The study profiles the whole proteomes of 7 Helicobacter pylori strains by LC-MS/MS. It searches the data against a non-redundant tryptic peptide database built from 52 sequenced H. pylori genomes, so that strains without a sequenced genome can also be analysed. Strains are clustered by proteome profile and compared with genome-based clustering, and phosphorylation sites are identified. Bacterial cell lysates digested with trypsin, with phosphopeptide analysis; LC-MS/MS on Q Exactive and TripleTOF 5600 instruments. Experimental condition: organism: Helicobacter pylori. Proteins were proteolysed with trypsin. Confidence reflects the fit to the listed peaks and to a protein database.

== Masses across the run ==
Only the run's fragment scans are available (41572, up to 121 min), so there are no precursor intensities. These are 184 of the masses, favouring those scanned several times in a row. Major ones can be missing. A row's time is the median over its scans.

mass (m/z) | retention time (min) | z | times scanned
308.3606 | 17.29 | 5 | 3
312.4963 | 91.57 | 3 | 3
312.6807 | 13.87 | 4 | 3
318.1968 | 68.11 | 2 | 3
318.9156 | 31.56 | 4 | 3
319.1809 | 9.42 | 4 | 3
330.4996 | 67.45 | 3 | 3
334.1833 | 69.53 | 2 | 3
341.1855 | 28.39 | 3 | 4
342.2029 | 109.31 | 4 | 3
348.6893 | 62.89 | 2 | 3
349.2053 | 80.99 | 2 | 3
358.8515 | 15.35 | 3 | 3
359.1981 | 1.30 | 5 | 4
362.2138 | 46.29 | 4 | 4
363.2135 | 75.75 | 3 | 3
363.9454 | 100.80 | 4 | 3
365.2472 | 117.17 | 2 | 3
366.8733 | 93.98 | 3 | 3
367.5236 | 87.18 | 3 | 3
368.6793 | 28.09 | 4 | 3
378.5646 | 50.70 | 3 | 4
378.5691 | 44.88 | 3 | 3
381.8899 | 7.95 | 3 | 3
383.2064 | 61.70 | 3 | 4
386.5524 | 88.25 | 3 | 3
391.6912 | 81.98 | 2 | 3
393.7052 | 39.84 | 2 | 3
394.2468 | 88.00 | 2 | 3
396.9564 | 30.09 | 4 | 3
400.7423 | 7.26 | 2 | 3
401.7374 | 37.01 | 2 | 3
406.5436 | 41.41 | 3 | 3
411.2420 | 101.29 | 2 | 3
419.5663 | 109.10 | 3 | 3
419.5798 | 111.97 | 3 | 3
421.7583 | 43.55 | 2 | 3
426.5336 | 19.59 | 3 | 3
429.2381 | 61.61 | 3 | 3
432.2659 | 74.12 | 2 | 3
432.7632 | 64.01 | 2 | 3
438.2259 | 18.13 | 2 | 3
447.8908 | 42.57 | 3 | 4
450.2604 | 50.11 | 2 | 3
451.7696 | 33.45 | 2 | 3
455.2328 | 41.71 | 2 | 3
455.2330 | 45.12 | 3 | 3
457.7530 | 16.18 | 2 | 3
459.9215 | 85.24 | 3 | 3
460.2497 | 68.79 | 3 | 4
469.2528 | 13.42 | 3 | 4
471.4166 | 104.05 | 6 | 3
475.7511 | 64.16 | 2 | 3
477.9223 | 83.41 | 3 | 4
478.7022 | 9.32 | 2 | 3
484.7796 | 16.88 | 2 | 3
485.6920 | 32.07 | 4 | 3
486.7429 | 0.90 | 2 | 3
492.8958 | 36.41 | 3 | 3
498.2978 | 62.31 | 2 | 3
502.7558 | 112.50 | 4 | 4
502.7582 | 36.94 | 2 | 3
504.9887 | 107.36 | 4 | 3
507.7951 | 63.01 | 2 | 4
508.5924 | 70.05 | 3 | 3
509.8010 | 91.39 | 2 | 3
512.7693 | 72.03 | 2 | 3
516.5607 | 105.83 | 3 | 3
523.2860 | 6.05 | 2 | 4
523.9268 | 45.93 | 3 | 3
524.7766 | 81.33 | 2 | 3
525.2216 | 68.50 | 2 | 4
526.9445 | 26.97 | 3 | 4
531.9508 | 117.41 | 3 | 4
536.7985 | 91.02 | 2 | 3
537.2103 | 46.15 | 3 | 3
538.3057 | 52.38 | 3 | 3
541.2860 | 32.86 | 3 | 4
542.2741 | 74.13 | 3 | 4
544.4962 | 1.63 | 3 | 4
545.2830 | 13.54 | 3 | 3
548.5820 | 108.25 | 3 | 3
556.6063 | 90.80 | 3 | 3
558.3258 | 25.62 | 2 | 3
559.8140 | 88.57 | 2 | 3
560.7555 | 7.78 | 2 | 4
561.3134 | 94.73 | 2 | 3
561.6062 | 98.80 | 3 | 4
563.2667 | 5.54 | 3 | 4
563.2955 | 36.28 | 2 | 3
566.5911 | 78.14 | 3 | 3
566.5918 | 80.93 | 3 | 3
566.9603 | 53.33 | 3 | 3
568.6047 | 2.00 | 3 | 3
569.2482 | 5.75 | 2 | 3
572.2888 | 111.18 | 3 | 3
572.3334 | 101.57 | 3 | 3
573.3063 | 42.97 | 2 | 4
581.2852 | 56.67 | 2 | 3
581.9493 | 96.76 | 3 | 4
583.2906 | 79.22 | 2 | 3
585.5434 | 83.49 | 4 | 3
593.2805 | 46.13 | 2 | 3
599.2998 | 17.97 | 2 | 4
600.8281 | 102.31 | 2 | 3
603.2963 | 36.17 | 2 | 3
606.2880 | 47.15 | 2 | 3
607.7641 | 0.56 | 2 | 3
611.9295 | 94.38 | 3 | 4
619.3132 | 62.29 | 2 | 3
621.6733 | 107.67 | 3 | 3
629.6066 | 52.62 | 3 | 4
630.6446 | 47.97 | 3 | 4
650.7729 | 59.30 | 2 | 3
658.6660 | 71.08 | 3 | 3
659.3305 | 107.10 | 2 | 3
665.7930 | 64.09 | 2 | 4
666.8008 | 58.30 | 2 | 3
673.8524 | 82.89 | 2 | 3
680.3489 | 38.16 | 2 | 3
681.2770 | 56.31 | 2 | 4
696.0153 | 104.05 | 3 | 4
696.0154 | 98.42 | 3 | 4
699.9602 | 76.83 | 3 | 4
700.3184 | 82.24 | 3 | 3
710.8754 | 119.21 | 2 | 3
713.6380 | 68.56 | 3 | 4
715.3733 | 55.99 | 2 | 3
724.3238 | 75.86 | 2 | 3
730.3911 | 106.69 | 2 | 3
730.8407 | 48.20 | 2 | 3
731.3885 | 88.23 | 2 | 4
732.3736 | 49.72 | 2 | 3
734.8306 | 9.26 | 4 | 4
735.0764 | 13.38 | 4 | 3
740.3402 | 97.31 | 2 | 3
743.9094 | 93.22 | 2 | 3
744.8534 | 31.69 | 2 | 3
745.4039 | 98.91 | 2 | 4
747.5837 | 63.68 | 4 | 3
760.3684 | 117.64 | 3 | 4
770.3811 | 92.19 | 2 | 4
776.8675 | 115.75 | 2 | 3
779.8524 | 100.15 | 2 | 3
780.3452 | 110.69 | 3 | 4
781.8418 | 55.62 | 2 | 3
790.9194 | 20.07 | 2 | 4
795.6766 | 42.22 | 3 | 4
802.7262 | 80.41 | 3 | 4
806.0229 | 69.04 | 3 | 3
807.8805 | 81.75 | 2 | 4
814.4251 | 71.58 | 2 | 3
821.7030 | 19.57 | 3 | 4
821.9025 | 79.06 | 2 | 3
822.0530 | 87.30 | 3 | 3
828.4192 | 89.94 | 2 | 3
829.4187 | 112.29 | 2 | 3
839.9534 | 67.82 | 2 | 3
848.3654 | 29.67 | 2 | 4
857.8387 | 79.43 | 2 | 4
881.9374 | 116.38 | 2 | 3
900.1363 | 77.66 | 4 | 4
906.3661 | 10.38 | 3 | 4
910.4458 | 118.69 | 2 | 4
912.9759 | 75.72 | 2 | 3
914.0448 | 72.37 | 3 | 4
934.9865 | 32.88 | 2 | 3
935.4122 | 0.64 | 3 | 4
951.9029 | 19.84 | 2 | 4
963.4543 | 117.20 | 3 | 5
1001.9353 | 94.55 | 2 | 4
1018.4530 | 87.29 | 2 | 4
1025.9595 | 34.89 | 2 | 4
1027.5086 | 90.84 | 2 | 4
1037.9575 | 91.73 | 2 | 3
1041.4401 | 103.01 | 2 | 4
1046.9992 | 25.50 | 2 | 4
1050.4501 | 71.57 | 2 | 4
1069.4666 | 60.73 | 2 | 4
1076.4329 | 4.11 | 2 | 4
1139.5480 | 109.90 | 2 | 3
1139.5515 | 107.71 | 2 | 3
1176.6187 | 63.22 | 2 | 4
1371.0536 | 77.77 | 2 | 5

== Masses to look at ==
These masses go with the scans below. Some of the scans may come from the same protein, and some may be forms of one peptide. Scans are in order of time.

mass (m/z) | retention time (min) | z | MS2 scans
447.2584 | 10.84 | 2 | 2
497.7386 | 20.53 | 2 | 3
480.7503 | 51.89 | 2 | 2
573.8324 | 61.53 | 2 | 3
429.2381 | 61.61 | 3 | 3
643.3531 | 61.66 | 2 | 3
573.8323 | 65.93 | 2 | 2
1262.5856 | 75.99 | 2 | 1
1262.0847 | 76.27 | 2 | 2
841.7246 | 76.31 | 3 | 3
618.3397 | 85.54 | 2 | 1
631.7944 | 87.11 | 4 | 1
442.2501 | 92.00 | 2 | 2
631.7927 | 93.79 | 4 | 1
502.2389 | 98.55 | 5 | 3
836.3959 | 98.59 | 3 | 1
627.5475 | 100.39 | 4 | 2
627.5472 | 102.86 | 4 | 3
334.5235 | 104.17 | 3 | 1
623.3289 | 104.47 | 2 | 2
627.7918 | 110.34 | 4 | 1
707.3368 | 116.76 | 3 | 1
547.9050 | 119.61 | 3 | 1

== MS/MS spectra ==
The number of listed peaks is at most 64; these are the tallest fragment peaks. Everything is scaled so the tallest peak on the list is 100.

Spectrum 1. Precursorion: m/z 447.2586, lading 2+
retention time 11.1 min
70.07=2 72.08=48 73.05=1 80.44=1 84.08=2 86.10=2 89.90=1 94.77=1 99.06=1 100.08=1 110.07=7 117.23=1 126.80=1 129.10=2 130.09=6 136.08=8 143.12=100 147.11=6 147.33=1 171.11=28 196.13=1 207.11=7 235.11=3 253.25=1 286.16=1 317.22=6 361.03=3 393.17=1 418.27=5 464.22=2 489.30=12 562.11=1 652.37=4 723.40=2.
Annotation:
y1+ +K	147.11
y3+ +GI	317.22
y4+ +T	418.27
y5+ +A	489.30
y6+ +Y	652.37
y7+ +A	723.40
b2+ +AV	171.11
y1-H2O+	129.10
y1-NH3+	130.09
a2+	143.12
internal AY-CO	207.11
internal AY	235.11
internal YATG	393.17
immonium V	72.08
immonium K-NH3	84.08
immonium L/I	86.10
immonium Y	136.08
Sequence: AVAYATGIK (prob. 99%)
From: OorB subunit of 2-oxoglutarate:acceptor oxidoreductase (oorB, O68229)

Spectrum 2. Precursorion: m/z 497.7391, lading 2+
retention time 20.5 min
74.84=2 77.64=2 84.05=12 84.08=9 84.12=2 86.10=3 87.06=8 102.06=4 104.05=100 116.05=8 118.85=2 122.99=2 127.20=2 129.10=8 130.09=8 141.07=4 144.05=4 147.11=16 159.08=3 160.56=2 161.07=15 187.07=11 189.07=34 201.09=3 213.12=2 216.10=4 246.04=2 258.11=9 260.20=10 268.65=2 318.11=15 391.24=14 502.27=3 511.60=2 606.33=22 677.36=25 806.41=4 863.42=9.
Annotation:
y1+ +K	147.11
y2+ +L	260.20
y3+ +M	391.24
y5+ +SQ	606.33
y6+ +A	677.36
y7+ +E	806.41
y8+ +G	863.42
b2+ +MG	189.07
b3+ +E	318.11
y1-H2O+	129.10
y1-NH3+	130.09
y4-NH3+	502.27
a2+	161.07
internal AS-H2O	141.07
internal AS	159.08
internal GE	187.07
internal EA	201.09
internal SQ	216.10
internal GEA	258.11
immonium E-H2O	84.05
immonium K-NH3	84.08
immonium L/I	86.10
immonium E	102.06
immonium M	104.05
Sequence: MGEASQMLK (prob. 99%)
From: OorB subunit of 2-oxoglutarate:acceptor oxidoreductase (oorB, O68229)

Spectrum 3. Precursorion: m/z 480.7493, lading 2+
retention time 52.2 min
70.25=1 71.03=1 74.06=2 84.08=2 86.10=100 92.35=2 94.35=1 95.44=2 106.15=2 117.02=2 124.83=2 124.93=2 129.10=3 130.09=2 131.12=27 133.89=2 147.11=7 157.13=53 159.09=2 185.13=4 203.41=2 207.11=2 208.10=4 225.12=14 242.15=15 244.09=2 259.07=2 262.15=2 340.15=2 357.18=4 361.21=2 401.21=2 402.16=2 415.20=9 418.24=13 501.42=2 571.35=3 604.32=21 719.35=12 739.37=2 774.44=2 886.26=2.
Annotation:
y2+ +SR	262.15
y3+ +V	361.21
y4+ +G	418.24
y5+ +W	604.32
y6+ +D	719.35
b2+ +LQ	242.15
b3+ +D	357.18
y4-NH3+	401.21
y7-H2O++	415.20
b2-NH3+	225.12
b3-NH3+	340.15
internal QD	244.09
immonium L/I	86.10
immonium W	159.09
Sequence: LQDWGVSR (prob. 99%)
From: Leucine--tRNA ligase (leuS, Q9ZJ63)

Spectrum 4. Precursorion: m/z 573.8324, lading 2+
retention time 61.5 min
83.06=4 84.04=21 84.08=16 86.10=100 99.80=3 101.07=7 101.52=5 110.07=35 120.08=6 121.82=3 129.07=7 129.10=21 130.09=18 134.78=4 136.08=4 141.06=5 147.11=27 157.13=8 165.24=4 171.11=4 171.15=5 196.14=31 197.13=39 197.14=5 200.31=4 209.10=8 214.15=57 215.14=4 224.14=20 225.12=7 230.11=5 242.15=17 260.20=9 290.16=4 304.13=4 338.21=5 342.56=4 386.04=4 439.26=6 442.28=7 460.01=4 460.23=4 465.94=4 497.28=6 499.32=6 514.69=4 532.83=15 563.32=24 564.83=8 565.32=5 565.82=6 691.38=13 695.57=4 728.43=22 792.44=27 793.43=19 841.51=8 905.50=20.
Annotation:
y1+ +K	147.11
y2+ +L	260.20
y5+ +GM(ox)V	563.32
y6+ +Q	691.38
y7+ +T	792.44
y8+ +I	905.50
b2+ +QL	242.15
y1-H2O+	129.10
y1-NH3+	130.09
y5-CH4SO+	499.32
y7-CH4SO+	728.43
y8-CH4SO+	841.51
b2-H2O+	224.14
b2-NH3+	225.12
b3-NH3+	338.21
b4-NH3+	439.26
a1+	101.07
a2+	214.15
parent-H2O++	564.83
parent-NH3++	565.32
internal IT-H2O	197.13
internal IT	215.14
internal TQ	230.11
internal GM(ox)V	304.13
immonium Q-NH3	84.04
immonium K-NH3	84.08
immonium L/I	86.10
parent-NH3++ iso1	565.82
Sequence: QLITQGM(ox)VLK (prob. 99%)
From: Leucine--tRNA ligase (leuS, Q9ZJ63)

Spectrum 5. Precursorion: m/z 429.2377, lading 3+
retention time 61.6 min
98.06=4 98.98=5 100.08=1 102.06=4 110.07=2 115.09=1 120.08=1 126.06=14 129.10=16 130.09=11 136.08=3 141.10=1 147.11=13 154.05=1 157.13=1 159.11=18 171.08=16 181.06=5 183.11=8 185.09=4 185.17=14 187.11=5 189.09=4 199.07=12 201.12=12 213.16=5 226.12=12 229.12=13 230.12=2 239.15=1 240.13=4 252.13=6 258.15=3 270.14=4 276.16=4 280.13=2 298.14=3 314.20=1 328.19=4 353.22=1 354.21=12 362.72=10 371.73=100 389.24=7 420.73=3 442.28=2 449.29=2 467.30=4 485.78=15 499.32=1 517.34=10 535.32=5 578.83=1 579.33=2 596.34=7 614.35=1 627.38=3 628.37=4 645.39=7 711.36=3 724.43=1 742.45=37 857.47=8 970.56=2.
Annotation:
y1+ +K	147.11
y2+ +E	276.16
y3+ +L	389.24
y4+ +K	517.34
y5+ +Q	645.39
y6+ +P	742.45
y6++	371.73
y7+ +D	857.47
y8+ +L	970.56
y8++	485.78
y9++ +V	535.32
y1-H2O+	129.10
y1-NH3+	130.09
y2-H2O+	258.15
y4-H2O+	499.32
y5-H2O+	627.38
y5-NH3+	628.37
y5-H2O++	314.20
y6-H2O+	724.43
y6-H2O++	362.72
y7-NH3++	420.73
b2-H2O+	199.07
b3-H2O+	298.14
a1+	102.06
a2+	189.09
internal SV-CO	159.11
internal VL-CO	185.17
internal SV	187.11
internal LD-CO	201.12
internal VL	213.16
internal PQ	226.12
internal LD	229.12
internal VLD	328.19
internal PQK	354.21
internal PQKL	467.30
internal PQKLE	596.34
Sequence: ESVLDPQKLEK (prob. 99%)
From: OorB subunit of 2-oxoglutarate:acceptor oxidoreductase (oorB, O68229)

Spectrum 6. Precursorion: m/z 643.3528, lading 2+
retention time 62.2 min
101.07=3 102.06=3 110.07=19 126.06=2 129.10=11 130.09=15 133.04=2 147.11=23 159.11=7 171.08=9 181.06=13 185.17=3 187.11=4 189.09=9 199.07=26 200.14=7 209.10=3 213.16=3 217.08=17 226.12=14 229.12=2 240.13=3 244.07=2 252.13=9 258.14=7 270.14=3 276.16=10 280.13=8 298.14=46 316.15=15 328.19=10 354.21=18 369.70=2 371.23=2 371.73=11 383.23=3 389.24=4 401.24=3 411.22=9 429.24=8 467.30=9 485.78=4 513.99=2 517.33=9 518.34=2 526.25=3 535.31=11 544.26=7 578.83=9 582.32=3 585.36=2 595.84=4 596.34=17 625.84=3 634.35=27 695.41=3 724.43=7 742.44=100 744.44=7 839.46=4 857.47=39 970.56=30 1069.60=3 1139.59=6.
The same neutral mass as scan 5, in a different charge state. Recurring here: that scan's y3+, y4+, y6+, y6++, y7+, y8+, y8++ and y9++.
Annotation:
y1+ +K	147.11
y2+ +E	276.16
y3+ +L	389.24
y4+ +K	517.33
y6+ +PQ	742.44
y6++	371.73
y7+ +D	857.47
y8+ +L	970.56
y8++	485.78
y9++ +V	535.31
y10++ +S	578.83
b2+ +ES	217.08
b3+ +V	316.15
b4+ +L	429.24
b5+ +D	544.26
b10+	1139.59
y1-H2O+	129.10
y1-NH3+	130.09
y2-H2O+	258.14
y3-H2O+	371.23
y6-H2O+	724.43
y7-H2O+	839.46
b2-H2O+	199.07
b3-H2O+	298.14
b4-H2O+	411.22
b5-H2O+	526.25
a1+	102.06
a2+	189.09
a4+	401.24
parent-H2O++	634.35
internal SV-CO	159.11
internal VL-CO	185.17
internal SV	187.11
internal VL	213.16
internal PQ	226.12
internal LD	229.12
internal VLD	328.19
internal PQK	354.21
internal PQKL	467.30
internal PQKLE	596.34
immonium Q	101.07
Sequence: ESVLDPQKLEK (prob. 99%)
From: OorB subunit of 2-oxoglutarate:acceptor oxidoreductase (oorB, O68229)

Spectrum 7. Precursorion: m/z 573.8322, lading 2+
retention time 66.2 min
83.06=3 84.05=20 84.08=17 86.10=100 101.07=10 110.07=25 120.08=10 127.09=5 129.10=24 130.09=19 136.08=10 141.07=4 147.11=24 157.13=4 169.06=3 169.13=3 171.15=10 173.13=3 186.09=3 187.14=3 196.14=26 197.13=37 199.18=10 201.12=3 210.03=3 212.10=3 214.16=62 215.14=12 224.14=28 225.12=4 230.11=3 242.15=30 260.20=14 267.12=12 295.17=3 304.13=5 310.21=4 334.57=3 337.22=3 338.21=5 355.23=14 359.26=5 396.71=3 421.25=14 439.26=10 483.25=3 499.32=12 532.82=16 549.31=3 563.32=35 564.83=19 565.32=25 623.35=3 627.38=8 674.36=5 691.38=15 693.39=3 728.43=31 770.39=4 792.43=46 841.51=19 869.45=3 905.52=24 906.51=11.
The same precursor as scan 4, but 5 min later. Shared peaks include that scan's b2+, y1+, y2+, y5+, y6+ and y7+.
Annotation:
y1+ +K	147.11
y2+ +L	260.20
y3+ +V	359.26
y5+ +GM(ox)	563.32
y6+ +Q	691.38
y7+ +T	792.43
y7++	396.71
b2+ +QL	242.15
b3+ +I	355.23
y1-H2O+	129.10
y1-NH3+	130.09
y5-CH4SO+	499.32
y6-CH4SO+	627.38
y6-NH3+	674.36
y7-CH4SO+	728.43
y8-CH4SO+	841.51
b2-H2O+	224.14
b2-NH3+	225.12
b3-H2O+	337.22
b3-NH3+	338.21
b4-NH3+	439.26
b6-H2O+	623.35
b7-H2O+	770.39
b8-H2O+	869.45
a1+	101.07
a2+	214.16
parent-H2O++	564.83
internal QG	186.09
internal IT-CO	187.14
internal IT-H2O	197.13
internal TQ-H2O	212.10
internal IT	215.14
internal TQ	230.11
internal GM(ox)V	304.13
immonium Q-NH3	84.05
immonium K-NH3	84.08
immonium L/I	86.10
parent-H2O++ iso1	565.32
Sequence: QLITQGM(ox)VLK (prob. 99%)
From: Leucine--tRNA ligase (leuS, Q9ZJ63)

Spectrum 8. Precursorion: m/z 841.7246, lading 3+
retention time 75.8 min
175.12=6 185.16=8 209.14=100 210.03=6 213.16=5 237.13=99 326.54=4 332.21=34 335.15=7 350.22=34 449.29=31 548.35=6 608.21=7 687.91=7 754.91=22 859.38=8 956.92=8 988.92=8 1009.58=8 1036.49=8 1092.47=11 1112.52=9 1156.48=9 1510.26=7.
Annotation:
y1+ +R	175.12
y2+ +C(cam)	335.15
y10+	1156.48
b2+ +HV	237.13
b3+ +I	350.22
b4+ +V	449.29
b5+ +V	548.35
b11+	1036.49
b3-H2O+	332.21
a2+	209.14
internal VI-CO	185.16
internal VI	213.16
Sequence: HVIVVSGDGDGFAIGGNHTM(ox)HAC(cam)R (prob. 90%)
From: OorB subunit of 2-oxoglutarate:acceptor oxidoreductase (oorB, O68229)

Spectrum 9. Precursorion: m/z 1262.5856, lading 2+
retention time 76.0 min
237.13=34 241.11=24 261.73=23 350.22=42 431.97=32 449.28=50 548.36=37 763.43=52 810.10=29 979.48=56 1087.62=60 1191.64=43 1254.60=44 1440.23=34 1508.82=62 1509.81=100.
Annotation:
b2+ +HV	237.13
b3+ +I	350.22
b4+ +V	449.28
b5+ +V	548.36
b10+	979.48
b13+ +GFA	1254.60
Sequence: HVIVVSGDGDGFAIGGNHTM(ox)HAC(cam)R picked at isotope +1 (prob. 90%)
From: OorB subunit of 2-oxoglutarate:acceptor oxidoreductase (oorB, O68229)

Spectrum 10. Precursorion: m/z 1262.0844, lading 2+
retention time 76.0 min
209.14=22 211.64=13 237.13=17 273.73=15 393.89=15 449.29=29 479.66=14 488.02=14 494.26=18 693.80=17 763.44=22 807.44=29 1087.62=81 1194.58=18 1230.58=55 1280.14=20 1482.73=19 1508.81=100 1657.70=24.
Annotation:
b2+ +HV	237.13
b4+ +IV	449.29
b8+	807.44
a2+	209.14
Sequence: HVIVVSGDGDGFAIGGNHTM(ox)HAC(cam)R (prob. 60%); or anything else (prob. 40%)
From: OorB subunit of 2-oxoglutarate:acceptor oxidoreductase (oorB, O68229), if the peptide is right

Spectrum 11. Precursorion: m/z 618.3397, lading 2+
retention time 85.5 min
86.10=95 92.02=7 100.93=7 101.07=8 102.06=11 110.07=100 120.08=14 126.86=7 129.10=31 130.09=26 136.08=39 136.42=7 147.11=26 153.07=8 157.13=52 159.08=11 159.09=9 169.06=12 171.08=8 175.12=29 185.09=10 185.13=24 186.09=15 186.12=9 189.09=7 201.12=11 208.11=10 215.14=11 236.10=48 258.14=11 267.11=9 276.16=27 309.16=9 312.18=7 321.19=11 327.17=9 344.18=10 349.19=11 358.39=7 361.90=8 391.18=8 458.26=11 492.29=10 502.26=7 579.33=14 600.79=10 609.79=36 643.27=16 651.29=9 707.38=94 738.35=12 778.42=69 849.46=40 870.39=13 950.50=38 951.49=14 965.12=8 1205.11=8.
Annotation:
y1+ +R	175.12
y4+ +FVA	492.29
y5+ +S	579.33
y7+ +GA	707.38
y8+ +A	778.42
y9+ +A	849.46
y10+ +T	950.50
b2+ +AL	185.13
b5+ +TTA	458.26
a2+	157.13
internal AS	159.08
internal LT	215.14
immonium L/I	86.10
immonium F	120.08
Sequence: ALTTAAGASFVAR (prob. 99%)
From: OorB subunit of 2-oxoglutarate:acceptor oxidoreductase (oorB, O68229)

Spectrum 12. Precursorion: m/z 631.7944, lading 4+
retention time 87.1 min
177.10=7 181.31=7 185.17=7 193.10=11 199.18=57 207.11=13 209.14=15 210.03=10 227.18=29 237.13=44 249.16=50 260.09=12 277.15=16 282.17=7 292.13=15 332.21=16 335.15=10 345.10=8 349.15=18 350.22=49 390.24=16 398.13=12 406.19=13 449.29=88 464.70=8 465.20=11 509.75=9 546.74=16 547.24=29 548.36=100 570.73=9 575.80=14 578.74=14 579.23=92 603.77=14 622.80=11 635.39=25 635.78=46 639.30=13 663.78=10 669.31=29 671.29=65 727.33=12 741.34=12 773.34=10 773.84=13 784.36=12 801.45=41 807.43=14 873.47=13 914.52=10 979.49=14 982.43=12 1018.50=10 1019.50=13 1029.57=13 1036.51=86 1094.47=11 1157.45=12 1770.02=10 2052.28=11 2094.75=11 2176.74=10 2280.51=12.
Relative to scan 8, the neutral mass is about 1.00 Da heavier. Recurring here: that scan's b2+, b3+, b4+, b5+, b11+ and y2+.
Annotation:
y2+ +C(cam)R	335.15
y3+ +A	406.19
y7++	464.70
y10+ +GGN(deam)	1157.45
y10++	579.23
y11++ +I	635.78
y12++ +A	671.29
y14++ +GF	773.34
b2+ +HV	237.13
b3+ +I	350.22
b4+ +V	449.29
b5+ +V	548.36
b6+ +S	635.39
b8+ +GD	807.43
b10+ +GD	979.49
b11+ +G	1036.51
y6-CH4SO+	727.33
y10-CH4SO++	547.24
y11-CH4SO++	603.77
y12-CH4SO++	639.30
y14-CH4SO++	741.34
b3-H2O+	332.21
b11-H2O+	1018.50
b11-H2O++	509.75
a2+	209.14
internal SGD	260.09
internal GDGD	345.10
y14++ iso1	773.84
Sequence: HVIVVSGDGDGFAIGGN(deam)HTM(ox)HAC(cam)R (prob. 95%)
From: OorB subunit of 2-oxoglutarate:acceptor oxidoreductase (oorB, O68229)

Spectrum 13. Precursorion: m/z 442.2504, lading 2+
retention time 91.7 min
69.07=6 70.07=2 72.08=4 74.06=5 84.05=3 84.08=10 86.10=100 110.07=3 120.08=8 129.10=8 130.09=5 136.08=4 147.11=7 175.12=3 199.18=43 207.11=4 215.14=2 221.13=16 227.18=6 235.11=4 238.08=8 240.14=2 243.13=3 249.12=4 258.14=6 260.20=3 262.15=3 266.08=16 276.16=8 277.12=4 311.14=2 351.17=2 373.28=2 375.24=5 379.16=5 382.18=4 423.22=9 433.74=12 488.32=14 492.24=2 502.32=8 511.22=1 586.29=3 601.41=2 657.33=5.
Annotation:
y1+ +K	147.11
y2+ +E	276.16
y3+ +F	423.22
y4+ +Y	586.29
y5+ +A	657.33
b2+ +II	227.18
y1-H2O+	129.10
y1-NH3+	130.09
y2-H2O+	258.14
a2+	199.18
parent-NH3++	433.74
internal AY-CO	207.11
internal AY	235.11
internal FE-CO	249.12
internal FE	277.12
internal YF	311.14
internal AYF	382.18
internal AYFE	511.22
immonium E-H2O	84.05
immonium K-NH3	84.08
immonium L/I	86.10
immonium F	120.08
immonium Y	136.08
Sequence: IIAYFEK (prob. 99%)
From: Leucine--tRNA ligase (leuS, Q9ZJ63)

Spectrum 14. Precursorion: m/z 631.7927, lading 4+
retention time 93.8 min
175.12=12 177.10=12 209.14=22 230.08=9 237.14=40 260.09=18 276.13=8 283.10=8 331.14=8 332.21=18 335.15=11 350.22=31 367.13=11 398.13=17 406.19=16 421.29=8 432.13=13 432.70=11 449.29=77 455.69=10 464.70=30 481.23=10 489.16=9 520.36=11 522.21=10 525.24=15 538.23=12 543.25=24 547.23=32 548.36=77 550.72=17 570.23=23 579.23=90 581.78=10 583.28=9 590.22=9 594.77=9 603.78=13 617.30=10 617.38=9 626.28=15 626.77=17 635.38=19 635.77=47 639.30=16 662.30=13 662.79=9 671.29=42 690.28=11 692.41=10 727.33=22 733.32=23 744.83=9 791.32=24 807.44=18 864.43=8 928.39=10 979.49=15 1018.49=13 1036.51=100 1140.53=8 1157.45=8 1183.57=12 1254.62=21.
The same precursor as scan 12, but 7 min later. Recurring here: scan 12's b11+, y2+, y3+, y7++, y10+, y10++, y11++ and y12++.
Annotation:
y1+ +R	175.12
y2+ +C(cam)	335.15
y3+ +A	406.19
y4+ +H	543.25
y5+ +M(ox)	690.28
y6+ +T	791.32
y7+ +H	928.39
y7++	464.70
y8++ +N(deam)	522.21
y9++ +G	550.72
y10+ +G	1157.45
y10++	579.23
y11++ +I	635.77
y12++ +A	671.29
y13++ +F	744.83
b2+ +HV	237.14
b3+ +I	350.22
b4+ +V	449.29
b5+ +V	548.36
b6+ +S	635.38
b7+ +G	692.41
b8+ +D	807.44
b10+ +GD	979.49
b11+ +G	1036.51
b12+ +F	1183.57
b13+ +A	1254.62
y4-H2O+	525.24
y5-CH4SO+	626.28
y6-CH4SO+	727.33
y7-CH4SO++	432.70
y7-H2O++	455.69
y10-CH4SO++	547.23
y10-H2O++	570.23
y11-CH4SO++	603.78
y11-H2O++	626.77
y12-CH4SO++	639.30
y12-NH3++	662.79
b3-H2O+	332.21
b6-H2O+	617.38
b10-H2O++	481.23
b11-H2O+	1018.49
b12-H2O++	583.28
a2+	209.14
a4+	421.29
a5+	520.36
internal GDG	230.08
internal SGD	260.09
internal GFA	276.13
internal GGN(deam)H	367.13
Sequence: HVIVVSGDGDGFAIGGN(deam)HTM(ox)HAC(cam)R (prob. 99%)
From: OorB subunit of 2-oxoglutarate:acceptor oxidoreductase (oorB, O68229)

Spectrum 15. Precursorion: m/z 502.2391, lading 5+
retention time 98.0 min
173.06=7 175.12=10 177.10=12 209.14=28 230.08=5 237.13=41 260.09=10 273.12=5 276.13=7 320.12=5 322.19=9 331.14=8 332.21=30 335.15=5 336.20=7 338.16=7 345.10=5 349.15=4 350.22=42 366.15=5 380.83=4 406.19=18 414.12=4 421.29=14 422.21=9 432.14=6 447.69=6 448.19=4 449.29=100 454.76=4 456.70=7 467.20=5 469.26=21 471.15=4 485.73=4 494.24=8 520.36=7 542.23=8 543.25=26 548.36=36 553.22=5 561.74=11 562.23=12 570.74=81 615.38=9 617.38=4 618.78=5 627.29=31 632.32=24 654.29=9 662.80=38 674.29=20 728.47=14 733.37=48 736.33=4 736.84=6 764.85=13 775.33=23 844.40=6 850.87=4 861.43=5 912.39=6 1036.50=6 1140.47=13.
Against scan 8, this peptide measures about 15.99 Da lighter. Shared peaks include scan 8's b2+, b3+, b4+, b5+, b11+, y1+ and y2+. Shifted by that mass: scan 8's y10+ to 1140.47.
Annotation:
y1+ +R	175.12
y2+ +C(cam)	335.15
y3+ +A	406.19
y4+ +H	543.25
y5+ +M	674.29
y6+ +T	775.33
y7+ +H	912.39
y7++	456.70
y9++ +GN	542.23
y10+ +G	1140.47
y10++	570.74
y10+++	380.83
y11++ +I	627.29
y12++ +A	662.80
y14++ +GF	764.85
y16++ +GD	850.87
b2+ +HV	237.13
b3+ +I	350.22
b4+ +V	449.29
b5+ +V	548.36
b11+	1036.50
y7-H2O++	447.69
y7-NH3++	448.19
y10-H2O++	561.74
y10-NH3++	562.23
y11-NH3++	618.78
y12-NH3++	654.29
b3-H2O+	332.21
b6-H2O+	617.38
a2+	209.14
a4+	421.29
a5+	520.36
internal GD	173.06
internal GDG	230.08
internal SGD	260.09
internal GFA	276.13
internal DGF	320.12
internal GDGD	345.10
internal GGNH	366.15
Sequence: HVIVVSGDGDGFAIGGNHTMHAC(cam)R (prob. 99%)
From: OorB subunit of 2-oxoglutarate:acceptor oxidoreductase (oorB, O68229)

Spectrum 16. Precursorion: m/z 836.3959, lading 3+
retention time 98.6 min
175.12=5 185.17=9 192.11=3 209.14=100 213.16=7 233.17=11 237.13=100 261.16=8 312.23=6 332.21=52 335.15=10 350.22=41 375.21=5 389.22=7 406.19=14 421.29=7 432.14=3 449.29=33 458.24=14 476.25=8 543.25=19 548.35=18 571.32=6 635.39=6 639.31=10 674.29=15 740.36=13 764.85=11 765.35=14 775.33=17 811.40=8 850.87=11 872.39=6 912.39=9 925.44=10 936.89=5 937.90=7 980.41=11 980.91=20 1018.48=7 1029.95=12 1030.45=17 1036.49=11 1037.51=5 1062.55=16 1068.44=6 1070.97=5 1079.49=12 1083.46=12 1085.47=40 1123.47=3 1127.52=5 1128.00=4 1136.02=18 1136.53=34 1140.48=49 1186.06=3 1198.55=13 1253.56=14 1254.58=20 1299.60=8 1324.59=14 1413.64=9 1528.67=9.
The same neutral mass as scan 15, in a different charge state. The peaks in common include scan 15's y3+, y4+, y5+, y6+, y7+, y10+, y14++ and y16++.
Annotation:
y1+ +R	175.12
y2+ +C(cam)	335.15
y3+ +A	406.19
y4+ +H	543.25
y5+ +M	674.29
y6+ +T	775.33
y7+ +H	912.39
y9+ +GN	1083.46
y10+ +G	1140.48
y11+ +I	1253.56
y12+ +A	1324.59
y14+ +GF	1528.67
y14++	764.85
y16++ +GD	850.87
y18++ +GD	936.89
y19++ +S	980.41
y20++ +V	1029.95
y21++ +V	1079.49
y22++ +I	1136.02
b2+ +HV	237.13
b3+ +I	350.22
b4+ +V	449.29
b5+ +V	548.35
b6+ +S	635.39
y10-NH3+	1123.47
y21-NH3++	1070.97
y22-NH3++	1127.52
b3-H2O+	332.21
b11-H2O+	1018.48
a2+	209.14
a4+	421.29
internal VI-CO	185.17
internal VI	213.16
internal VIV	312.23
internal GFAI	389.22
y19++ iso1	980.91
y20++ iso1	1030.45
y22++ iso1	1136.53
Sequence: HVIVVSGDGDGFAIGGNHTMHAC(cam)R (prob. 99%)
From: OorB subunit of 2-oxoglutarate:acceptor oxidoreductase (oorB, O68229)

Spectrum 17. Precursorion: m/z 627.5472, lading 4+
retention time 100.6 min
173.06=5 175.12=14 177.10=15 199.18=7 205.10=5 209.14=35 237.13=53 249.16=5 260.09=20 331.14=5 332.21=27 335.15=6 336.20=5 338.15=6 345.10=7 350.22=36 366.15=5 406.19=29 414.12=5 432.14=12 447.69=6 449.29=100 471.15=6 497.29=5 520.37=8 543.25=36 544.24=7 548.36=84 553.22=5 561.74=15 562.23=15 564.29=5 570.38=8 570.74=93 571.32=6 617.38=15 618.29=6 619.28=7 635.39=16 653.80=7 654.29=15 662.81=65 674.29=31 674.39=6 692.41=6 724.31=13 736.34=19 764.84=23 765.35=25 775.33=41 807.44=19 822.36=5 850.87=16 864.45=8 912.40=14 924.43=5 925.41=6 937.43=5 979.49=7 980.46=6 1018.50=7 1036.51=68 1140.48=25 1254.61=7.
Same neutral mass as scan 15, in a different charge state, but 3 min later. The peaks in common include scan 15's y5+, y6+, y7+, y10+, y10++, y12++, y14++ and y16++.
Annotation:
y1+ +R	175.12
y2+ +C(cam)	335.15
y3+ +A	406.19
y4+ +H	543.25
y5+ +M	674.29
y6+ +T	775.33
y7+ +H	912.40
y10+ +GGN	1140.48
y10++	570.74
y12++ +AI	662.81
y13++ +F	736.34
y14++ +G	764.84
y15++ +D	822.36
y16++ +G	850.87
b2+ +HV	237.13
b3+ +I	350.22
b4+ +V	449.29
b5+ +V	548.36
b6+ +S	635.39
b7+ +G	692.41
b8+ +D	807.44
b9+ +G	864.45
b10+ +D	979.49
b11+ +G	1036.51
b13+ +FA	1254.61
y7-H2O++	447.69
y10-H2O++	561.74
y10-NH3++	562.23
y11-H2O++	618.29
y12-H2O++	653.80
y12-NH3++	654.29
b3-H2O+	332.21
b6-H2O+	617.38
b7-H2O+	674.39
b11-H2O+	1018.50
a2+	209.14
a5+	520.37
internal GD	173.06
internal GF-CO	177.10
internal GF	205.10
internal SGD	260.09
internal GDGD	345.10
internal GGNH	366.15
y14++ iso1	765.35
Sequence: HVIVVSGDGDGFAIGGNHTMHAC(cam)R (prob. 99%)
From: OorB subunit of 2-oxoglutarate:acceptor oxidoreductase (oorB, O68229)

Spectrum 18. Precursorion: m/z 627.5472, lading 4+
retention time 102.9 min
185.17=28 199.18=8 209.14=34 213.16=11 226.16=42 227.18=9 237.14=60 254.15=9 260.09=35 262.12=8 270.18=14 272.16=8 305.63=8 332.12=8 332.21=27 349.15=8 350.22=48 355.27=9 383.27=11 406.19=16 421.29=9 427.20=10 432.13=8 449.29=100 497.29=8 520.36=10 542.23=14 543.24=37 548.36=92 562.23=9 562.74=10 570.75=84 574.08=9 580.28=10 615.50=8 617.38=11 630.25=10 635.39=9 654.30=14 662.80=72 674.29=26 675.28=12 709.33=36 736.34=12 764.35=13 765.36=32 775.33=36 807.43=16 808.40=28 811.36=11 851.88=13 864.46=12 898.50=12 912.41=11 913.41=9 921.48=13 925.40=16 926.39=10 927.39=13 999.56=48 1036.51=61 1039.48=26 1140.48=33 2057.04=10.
Same precursor as scan 17, but 2 min later. Shared peaks include that scan's y3+, y4+, y5+, y6+, y10+, y10++, y12++ and y13++.
Annotation:
y3+ +AC(cam)R	406.19
y4+ +H	543.24
y5+ +M	674.29
y6+ +T	775.33
y9++ +GNH	542.23
y10+ +G	1140.48
y10++	570.75
y12++ +AI	662.80
y13++ +F	736.34
b2+ +HV	237.14
b3+ +I	350.22
b4+ +V	449.29
b5+ +V	548.36
b6+ +S	635.39
b8+ +GD	807.43
b9+ +G	864.46
b11+ +DG	1036.51
y10-NH3++	562.23
y12-NH3++	654.30
b3-H2O+	332.21
b6-H2O+	617.38
a2+	209.14
a4+	421.29
a5+	520.36
internal VI-CO	185.17
internal VI	213.16
internal SGD	260.09
y10-NH3++ iso1	562.74
Sequence: HVIVVSGDGDGFAIGGNHTMHAC(cam)R (prob. 98%)
From: OorB subunit of 2-oxoglutarate:acceptor oxidoreductase (oorB, O68229)

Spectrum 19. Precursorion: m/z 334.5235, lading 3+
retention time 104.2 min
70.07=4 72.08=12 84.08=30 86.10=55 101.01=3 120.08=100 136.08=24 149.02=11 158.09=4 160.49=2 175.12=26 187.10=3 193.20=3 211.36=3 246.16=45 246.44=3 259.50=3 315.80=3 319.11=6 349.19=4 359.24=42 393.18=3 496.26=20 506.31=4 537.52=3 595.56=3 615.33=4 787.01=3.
Annotation:
y1+ +R	175.12
y2+ +A	246.16
y3+ +I	359.24
y4+ +F	506.31
b4+	496.26
y1-NH3+	158.09
immonium K-NH3	84.08
immonium L/I	86.10
immonium F	120.08
immonium Y	136.08
Sequence: KGFYFIAR (prob. 98%)
From: Serine acetyltransferase (cysE, A0A0M0MV42)

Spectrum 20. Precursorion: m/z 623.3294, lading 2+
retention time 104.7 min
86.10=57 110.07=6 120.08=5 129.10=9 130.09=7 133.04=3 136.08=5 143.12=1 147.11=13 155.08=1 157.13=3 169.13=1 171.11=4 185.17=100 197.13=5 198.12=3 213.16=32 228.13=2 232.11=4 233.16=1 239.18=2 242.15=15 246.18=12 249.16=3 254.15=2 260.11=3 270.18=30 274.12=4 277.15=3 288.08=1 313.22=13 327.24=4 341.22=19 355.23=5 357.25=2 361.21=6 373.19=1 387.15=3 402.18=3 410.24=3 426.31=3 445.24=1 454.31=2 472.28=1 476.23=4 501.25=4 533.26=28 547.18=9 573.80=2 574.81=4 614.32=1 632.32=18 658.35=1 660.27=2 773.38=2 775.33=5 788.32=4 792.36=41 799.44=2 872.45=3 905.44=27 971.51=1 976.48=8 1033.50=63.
Annotation:
y1+ +K	147.11
y2+ +V	246.18
y3+ +D	361.21
y4+ +D	476.23
y5+ +G	533.26
y6+ +V	632.32
y7+ +C(cam)	792.36
y8+ +I	905.44
y9+ +A	976.48
y10+ +G	1033.50
y11++ +L	573.80
b2+ +VL	213.16
b3+ +G	270.18
b4+ +A	341.22
b5+ +I	454.31
y1-H2O+	129.10
y1-NH3+	130.09
y7-NH3+	775.33
a2+	185.17
a4+	313.22
a5+	426.31
parent-H2O++	614.32
internal LG-CO	143.12
internal LG	171.11
internal C(cam)V-CO	232.11
internal LGA	242.15
internal C(cam)V	260.11
internal IC(cam)	274.12
internal GDD	288.08
internal LGAI	355.23
internal IC(cam)V	373.19
internal VGDD	387.15
internal GAIC(cam)	402.18
immonium L/I	86.10
immonium C(cam)	133.04
Sequence: VLGAIC(cam)VGDDVK (prob. 99%)
From: Serine acetyltransferase (cysE, A0A0M0MV42)

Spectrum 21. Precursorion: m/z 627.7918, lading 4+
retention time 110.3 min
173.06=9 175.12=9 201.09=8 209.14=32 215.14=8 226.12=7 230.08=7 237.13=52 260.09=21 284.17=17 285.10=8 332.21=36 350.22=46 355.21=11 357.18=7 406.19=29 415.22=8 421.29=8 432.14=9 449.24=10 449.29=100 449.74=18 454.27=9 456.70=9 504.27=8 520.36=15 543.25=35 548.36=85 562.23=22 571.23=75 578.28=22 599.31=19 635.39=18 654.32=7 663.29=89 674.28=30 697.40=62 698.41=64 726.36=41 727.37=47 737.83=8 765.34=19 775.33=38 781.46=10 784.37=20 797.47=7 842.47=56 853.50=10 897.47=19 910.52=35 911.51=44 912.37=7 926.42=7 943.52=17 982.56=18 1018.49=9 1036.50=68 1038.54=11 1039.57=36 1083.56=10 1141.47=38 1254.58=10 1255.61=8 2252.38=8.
Relative to scan 16, this peptide measures about 0.97 Da heavier. Shared peaks include that scan's b4+, b5+, b6+, y1+, y3+, y4+, y5+ and y6+. Moved by the same mass, divided by the ion's charge: scan 16's y10+ to 1141.47, y14++ to 765.34.
Annotation:
y1+ +R	175.12
y3+ +AC(cam)	406.19
y4+ +H	543.25
y5+ +M	674.28
y6+ +T	775.33
y7++ +H	456.70
y10+ +GGN(deam)	1141.47
y10++	571.23
y12++ +AI	663.29
y14++ +GF	765.34
b2+ +HV	237.13
b3+ +I	350.22
b4+ +V	449.29
b5+ +V	548.36
b6+ +S	635.39
b11+	1036.50
y10-H2O++	562.23
b3-H2O+	332.21
b11-H2O+	1018.49
a2+	209.14
a4+	421.29
a5+	520.36
parent++	1254.58
internal GD	173.06
internal GDG	230.08
internal SGD	260.09
Sequence: HVIVVSGDGDGFAIGGN(deam)HTMHAC(cam)R (prob. 95%)
From: OorB subunit of 2-oxoglutarate:acceptor oxidoreductase (oorB, O68229)

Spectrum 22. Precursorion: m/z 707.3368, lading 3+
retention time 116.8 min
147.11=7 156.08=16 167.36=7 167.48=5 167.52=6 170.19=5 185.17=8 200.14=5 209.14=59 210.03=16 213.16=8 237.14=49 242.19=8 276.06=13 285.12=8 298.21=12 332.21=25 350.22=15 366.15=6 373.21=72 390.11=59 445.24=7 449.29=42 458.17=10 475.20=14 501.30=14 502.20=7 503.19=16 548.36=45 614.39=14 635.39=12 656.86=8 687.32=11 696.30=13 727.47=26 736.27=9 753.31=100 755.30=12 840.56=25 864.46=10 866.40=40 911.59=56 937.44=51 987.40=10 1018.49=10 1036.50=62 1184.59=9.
Against scan 15, the neutral mass is about 387.17 Da lighter. Recurring here: scan 15's b2+, b3+, b4+, b5+ and b11+. Moved by the same mass: that scan's y4+ to 156.08 (y1+ here), y10+ to 753.31 (y7+ here).
Annotation:
y1+ +H	156.08
y6+	696.30
y7+ +G	753.31
y8+ +I	866.40
y9+ +A	937.44
b2+ +HV	237.14
b3+ +I	350.22
b4+ +V	449.29
b5+ +V	548.36
b6+ +S	635.39
b9+ +GDG	864.46
b11+ +DG	1036.50
b3-H2O+	332.21
b11-H2O+	1018.49
a2+	209.14
internal VI-CO	185.17
internal VI	213.16
Sequence: HVIVVSGDGDGFAIGGNHTMH (prob. 99%)
From: OorB subunit of 2-oxoglutarate:acceptor oxidoreductase (oorB, O68229)

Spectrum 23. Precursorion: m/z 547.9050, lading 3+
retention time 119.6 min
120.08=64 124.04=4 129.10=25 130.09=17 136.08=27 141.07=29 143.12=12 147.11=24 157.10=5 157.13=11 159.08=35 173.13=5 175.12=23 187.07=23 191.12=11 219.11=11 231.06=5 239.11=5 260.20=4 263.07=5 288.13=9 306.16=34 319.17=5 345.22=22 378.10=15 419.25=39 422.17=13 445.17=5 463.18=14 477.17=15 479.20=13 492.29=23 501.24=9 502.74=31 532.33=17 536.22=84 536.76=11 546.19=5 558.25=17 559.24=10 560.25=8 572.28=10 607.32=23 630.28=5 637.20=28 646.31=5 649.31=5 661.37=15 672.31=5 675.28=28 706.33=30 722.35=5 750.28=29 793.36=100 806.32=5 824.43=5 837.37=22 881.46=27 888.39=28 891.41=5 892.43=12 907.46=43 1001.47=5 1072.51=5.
Annotation:
y1+ +R	175.12
y3+ +SG	319.17
y4+ +C(cam)	479.20
y5+ +G	536.22
y6+ +I	649.31
y7+ +G	706.33
y8+ +S	793.36
y9+ +V	892.43
b2+ +M(ox)D	263.07
b3+ +D	378.10
b4+ +V	477.17
b5+ +C(cam)	637.20
b6+ +L	750.28
Sequence: M(ox)DDVC(cam)LVSGIGC(cam)SGR (prob. 99%)
From: OorB subunit of 2-oxoglutarate:acceptor oxidoreductase (oorB, O68229)
Probably co-isolated: KGNMEDMDDDFGLR [z=3] - y3+ 345.22, y4+ 492.29, b5+ 560.25, y5+ 607.32, b6+ 675.28, y6+ 722.35, b7+ 806.32, y7+ 837.37

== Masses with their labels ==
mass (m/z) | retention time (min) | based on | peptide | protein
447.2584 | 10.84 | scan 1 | AVAYATGIK | oorB
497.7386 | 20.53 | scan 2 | MGEASQMLK | oorB
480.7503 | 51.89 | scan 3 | LQDWGVSR | leuS
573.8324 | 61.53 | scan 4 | QLITQGM(ox)VLK | leuS
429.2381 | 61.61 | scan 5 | ESVLDPQKLEK | oorB
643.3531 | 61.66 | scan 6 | ESVLDPQKLEK | oorB
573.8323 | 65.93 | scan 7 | QLITQGM(ox)VLK | leuS
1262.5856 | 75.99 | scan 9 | HVIVVSGDGDGFAIGGNHTM(ox)HAC(cam)R picked at isotope +1 | oorB
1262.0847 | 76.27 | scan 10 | HVIVVSGDGDGFAIGGNHTM(ox)HAC(cam)R (uncertain) | oorB, if the peptide is right
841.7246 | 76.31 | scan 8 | HVIVVSGDGDGFAIGGNHTM(ox)HAC(cam)R | oorB
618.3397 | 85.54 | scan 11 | ALTTAAGASFVAR | oorB
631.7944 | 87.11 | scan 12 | HVIVVSGDGDGFAIGGN(deam)HTM(ox)HAC(cam)R | oorB
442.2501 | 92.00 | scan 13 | IIAYFEK | leuS
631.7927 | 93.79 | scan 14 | HVIVVSGDGDGFAIGGN(deam)HTM(ox)HAC(cam)R | oorB
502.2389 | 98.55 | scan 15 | HVIVVSGDGDGFAIGGNHTMHAC(cam)R | oorB
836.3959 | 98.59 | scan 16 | HVIVVSGDGDGFAIGGNHTMHAC(cam)R | oorB
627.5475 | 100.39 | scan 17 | HVIVVSGDGDGFAIGGNHTMHAC(cam)R | oorB
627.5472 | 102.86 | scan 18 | HVIVVSGDGDGFAIGGNHTMHAC(cam)R | oorB
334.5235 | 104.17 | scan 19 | KGFYFIAR | cysE
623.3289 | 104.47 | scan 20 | VLGAIC(cam)VGDDVK | cysE
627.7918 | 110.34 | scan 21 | HVIVVSGDGDGFAIGGN(deam)HTMHAC(cam)R | oorB
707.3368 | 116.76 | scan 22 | HVIVVSGDGDGFAIGGNHTMH | oorB
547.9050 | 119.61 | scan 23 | M(ox)DDVC(cam)LVSGIGC(cam)SGR | oorB

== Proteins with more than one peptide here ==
- Scans 1, 2, 5, 6, 8, 9, 11, 12, 14, 15, 16, 17, 18, 21, 22 and 23: 7 peptides of OorB subunit of 2-oxoglutarate:acceptor oxidoreductase (oorB, O68229). These scans cover residues 42-56, 73-81, 88-111, 159-182 and 213-221 of its 274 residues. Scan 10 may belong here too.
- Scans 3, 4, 7 and 13: 3 peptides of Leucine--tRNA ligase (leuS, Q9ZJ63). These scans cover residues 394-400, 412-419 and 559-568 of its 806 residues.
- Scans 19 and 20: 2 peptides of Serine acetyltransferase (cysE, A0A0M0MV42). These scans cover residues 46-53 and 131-142 of its 171 residues.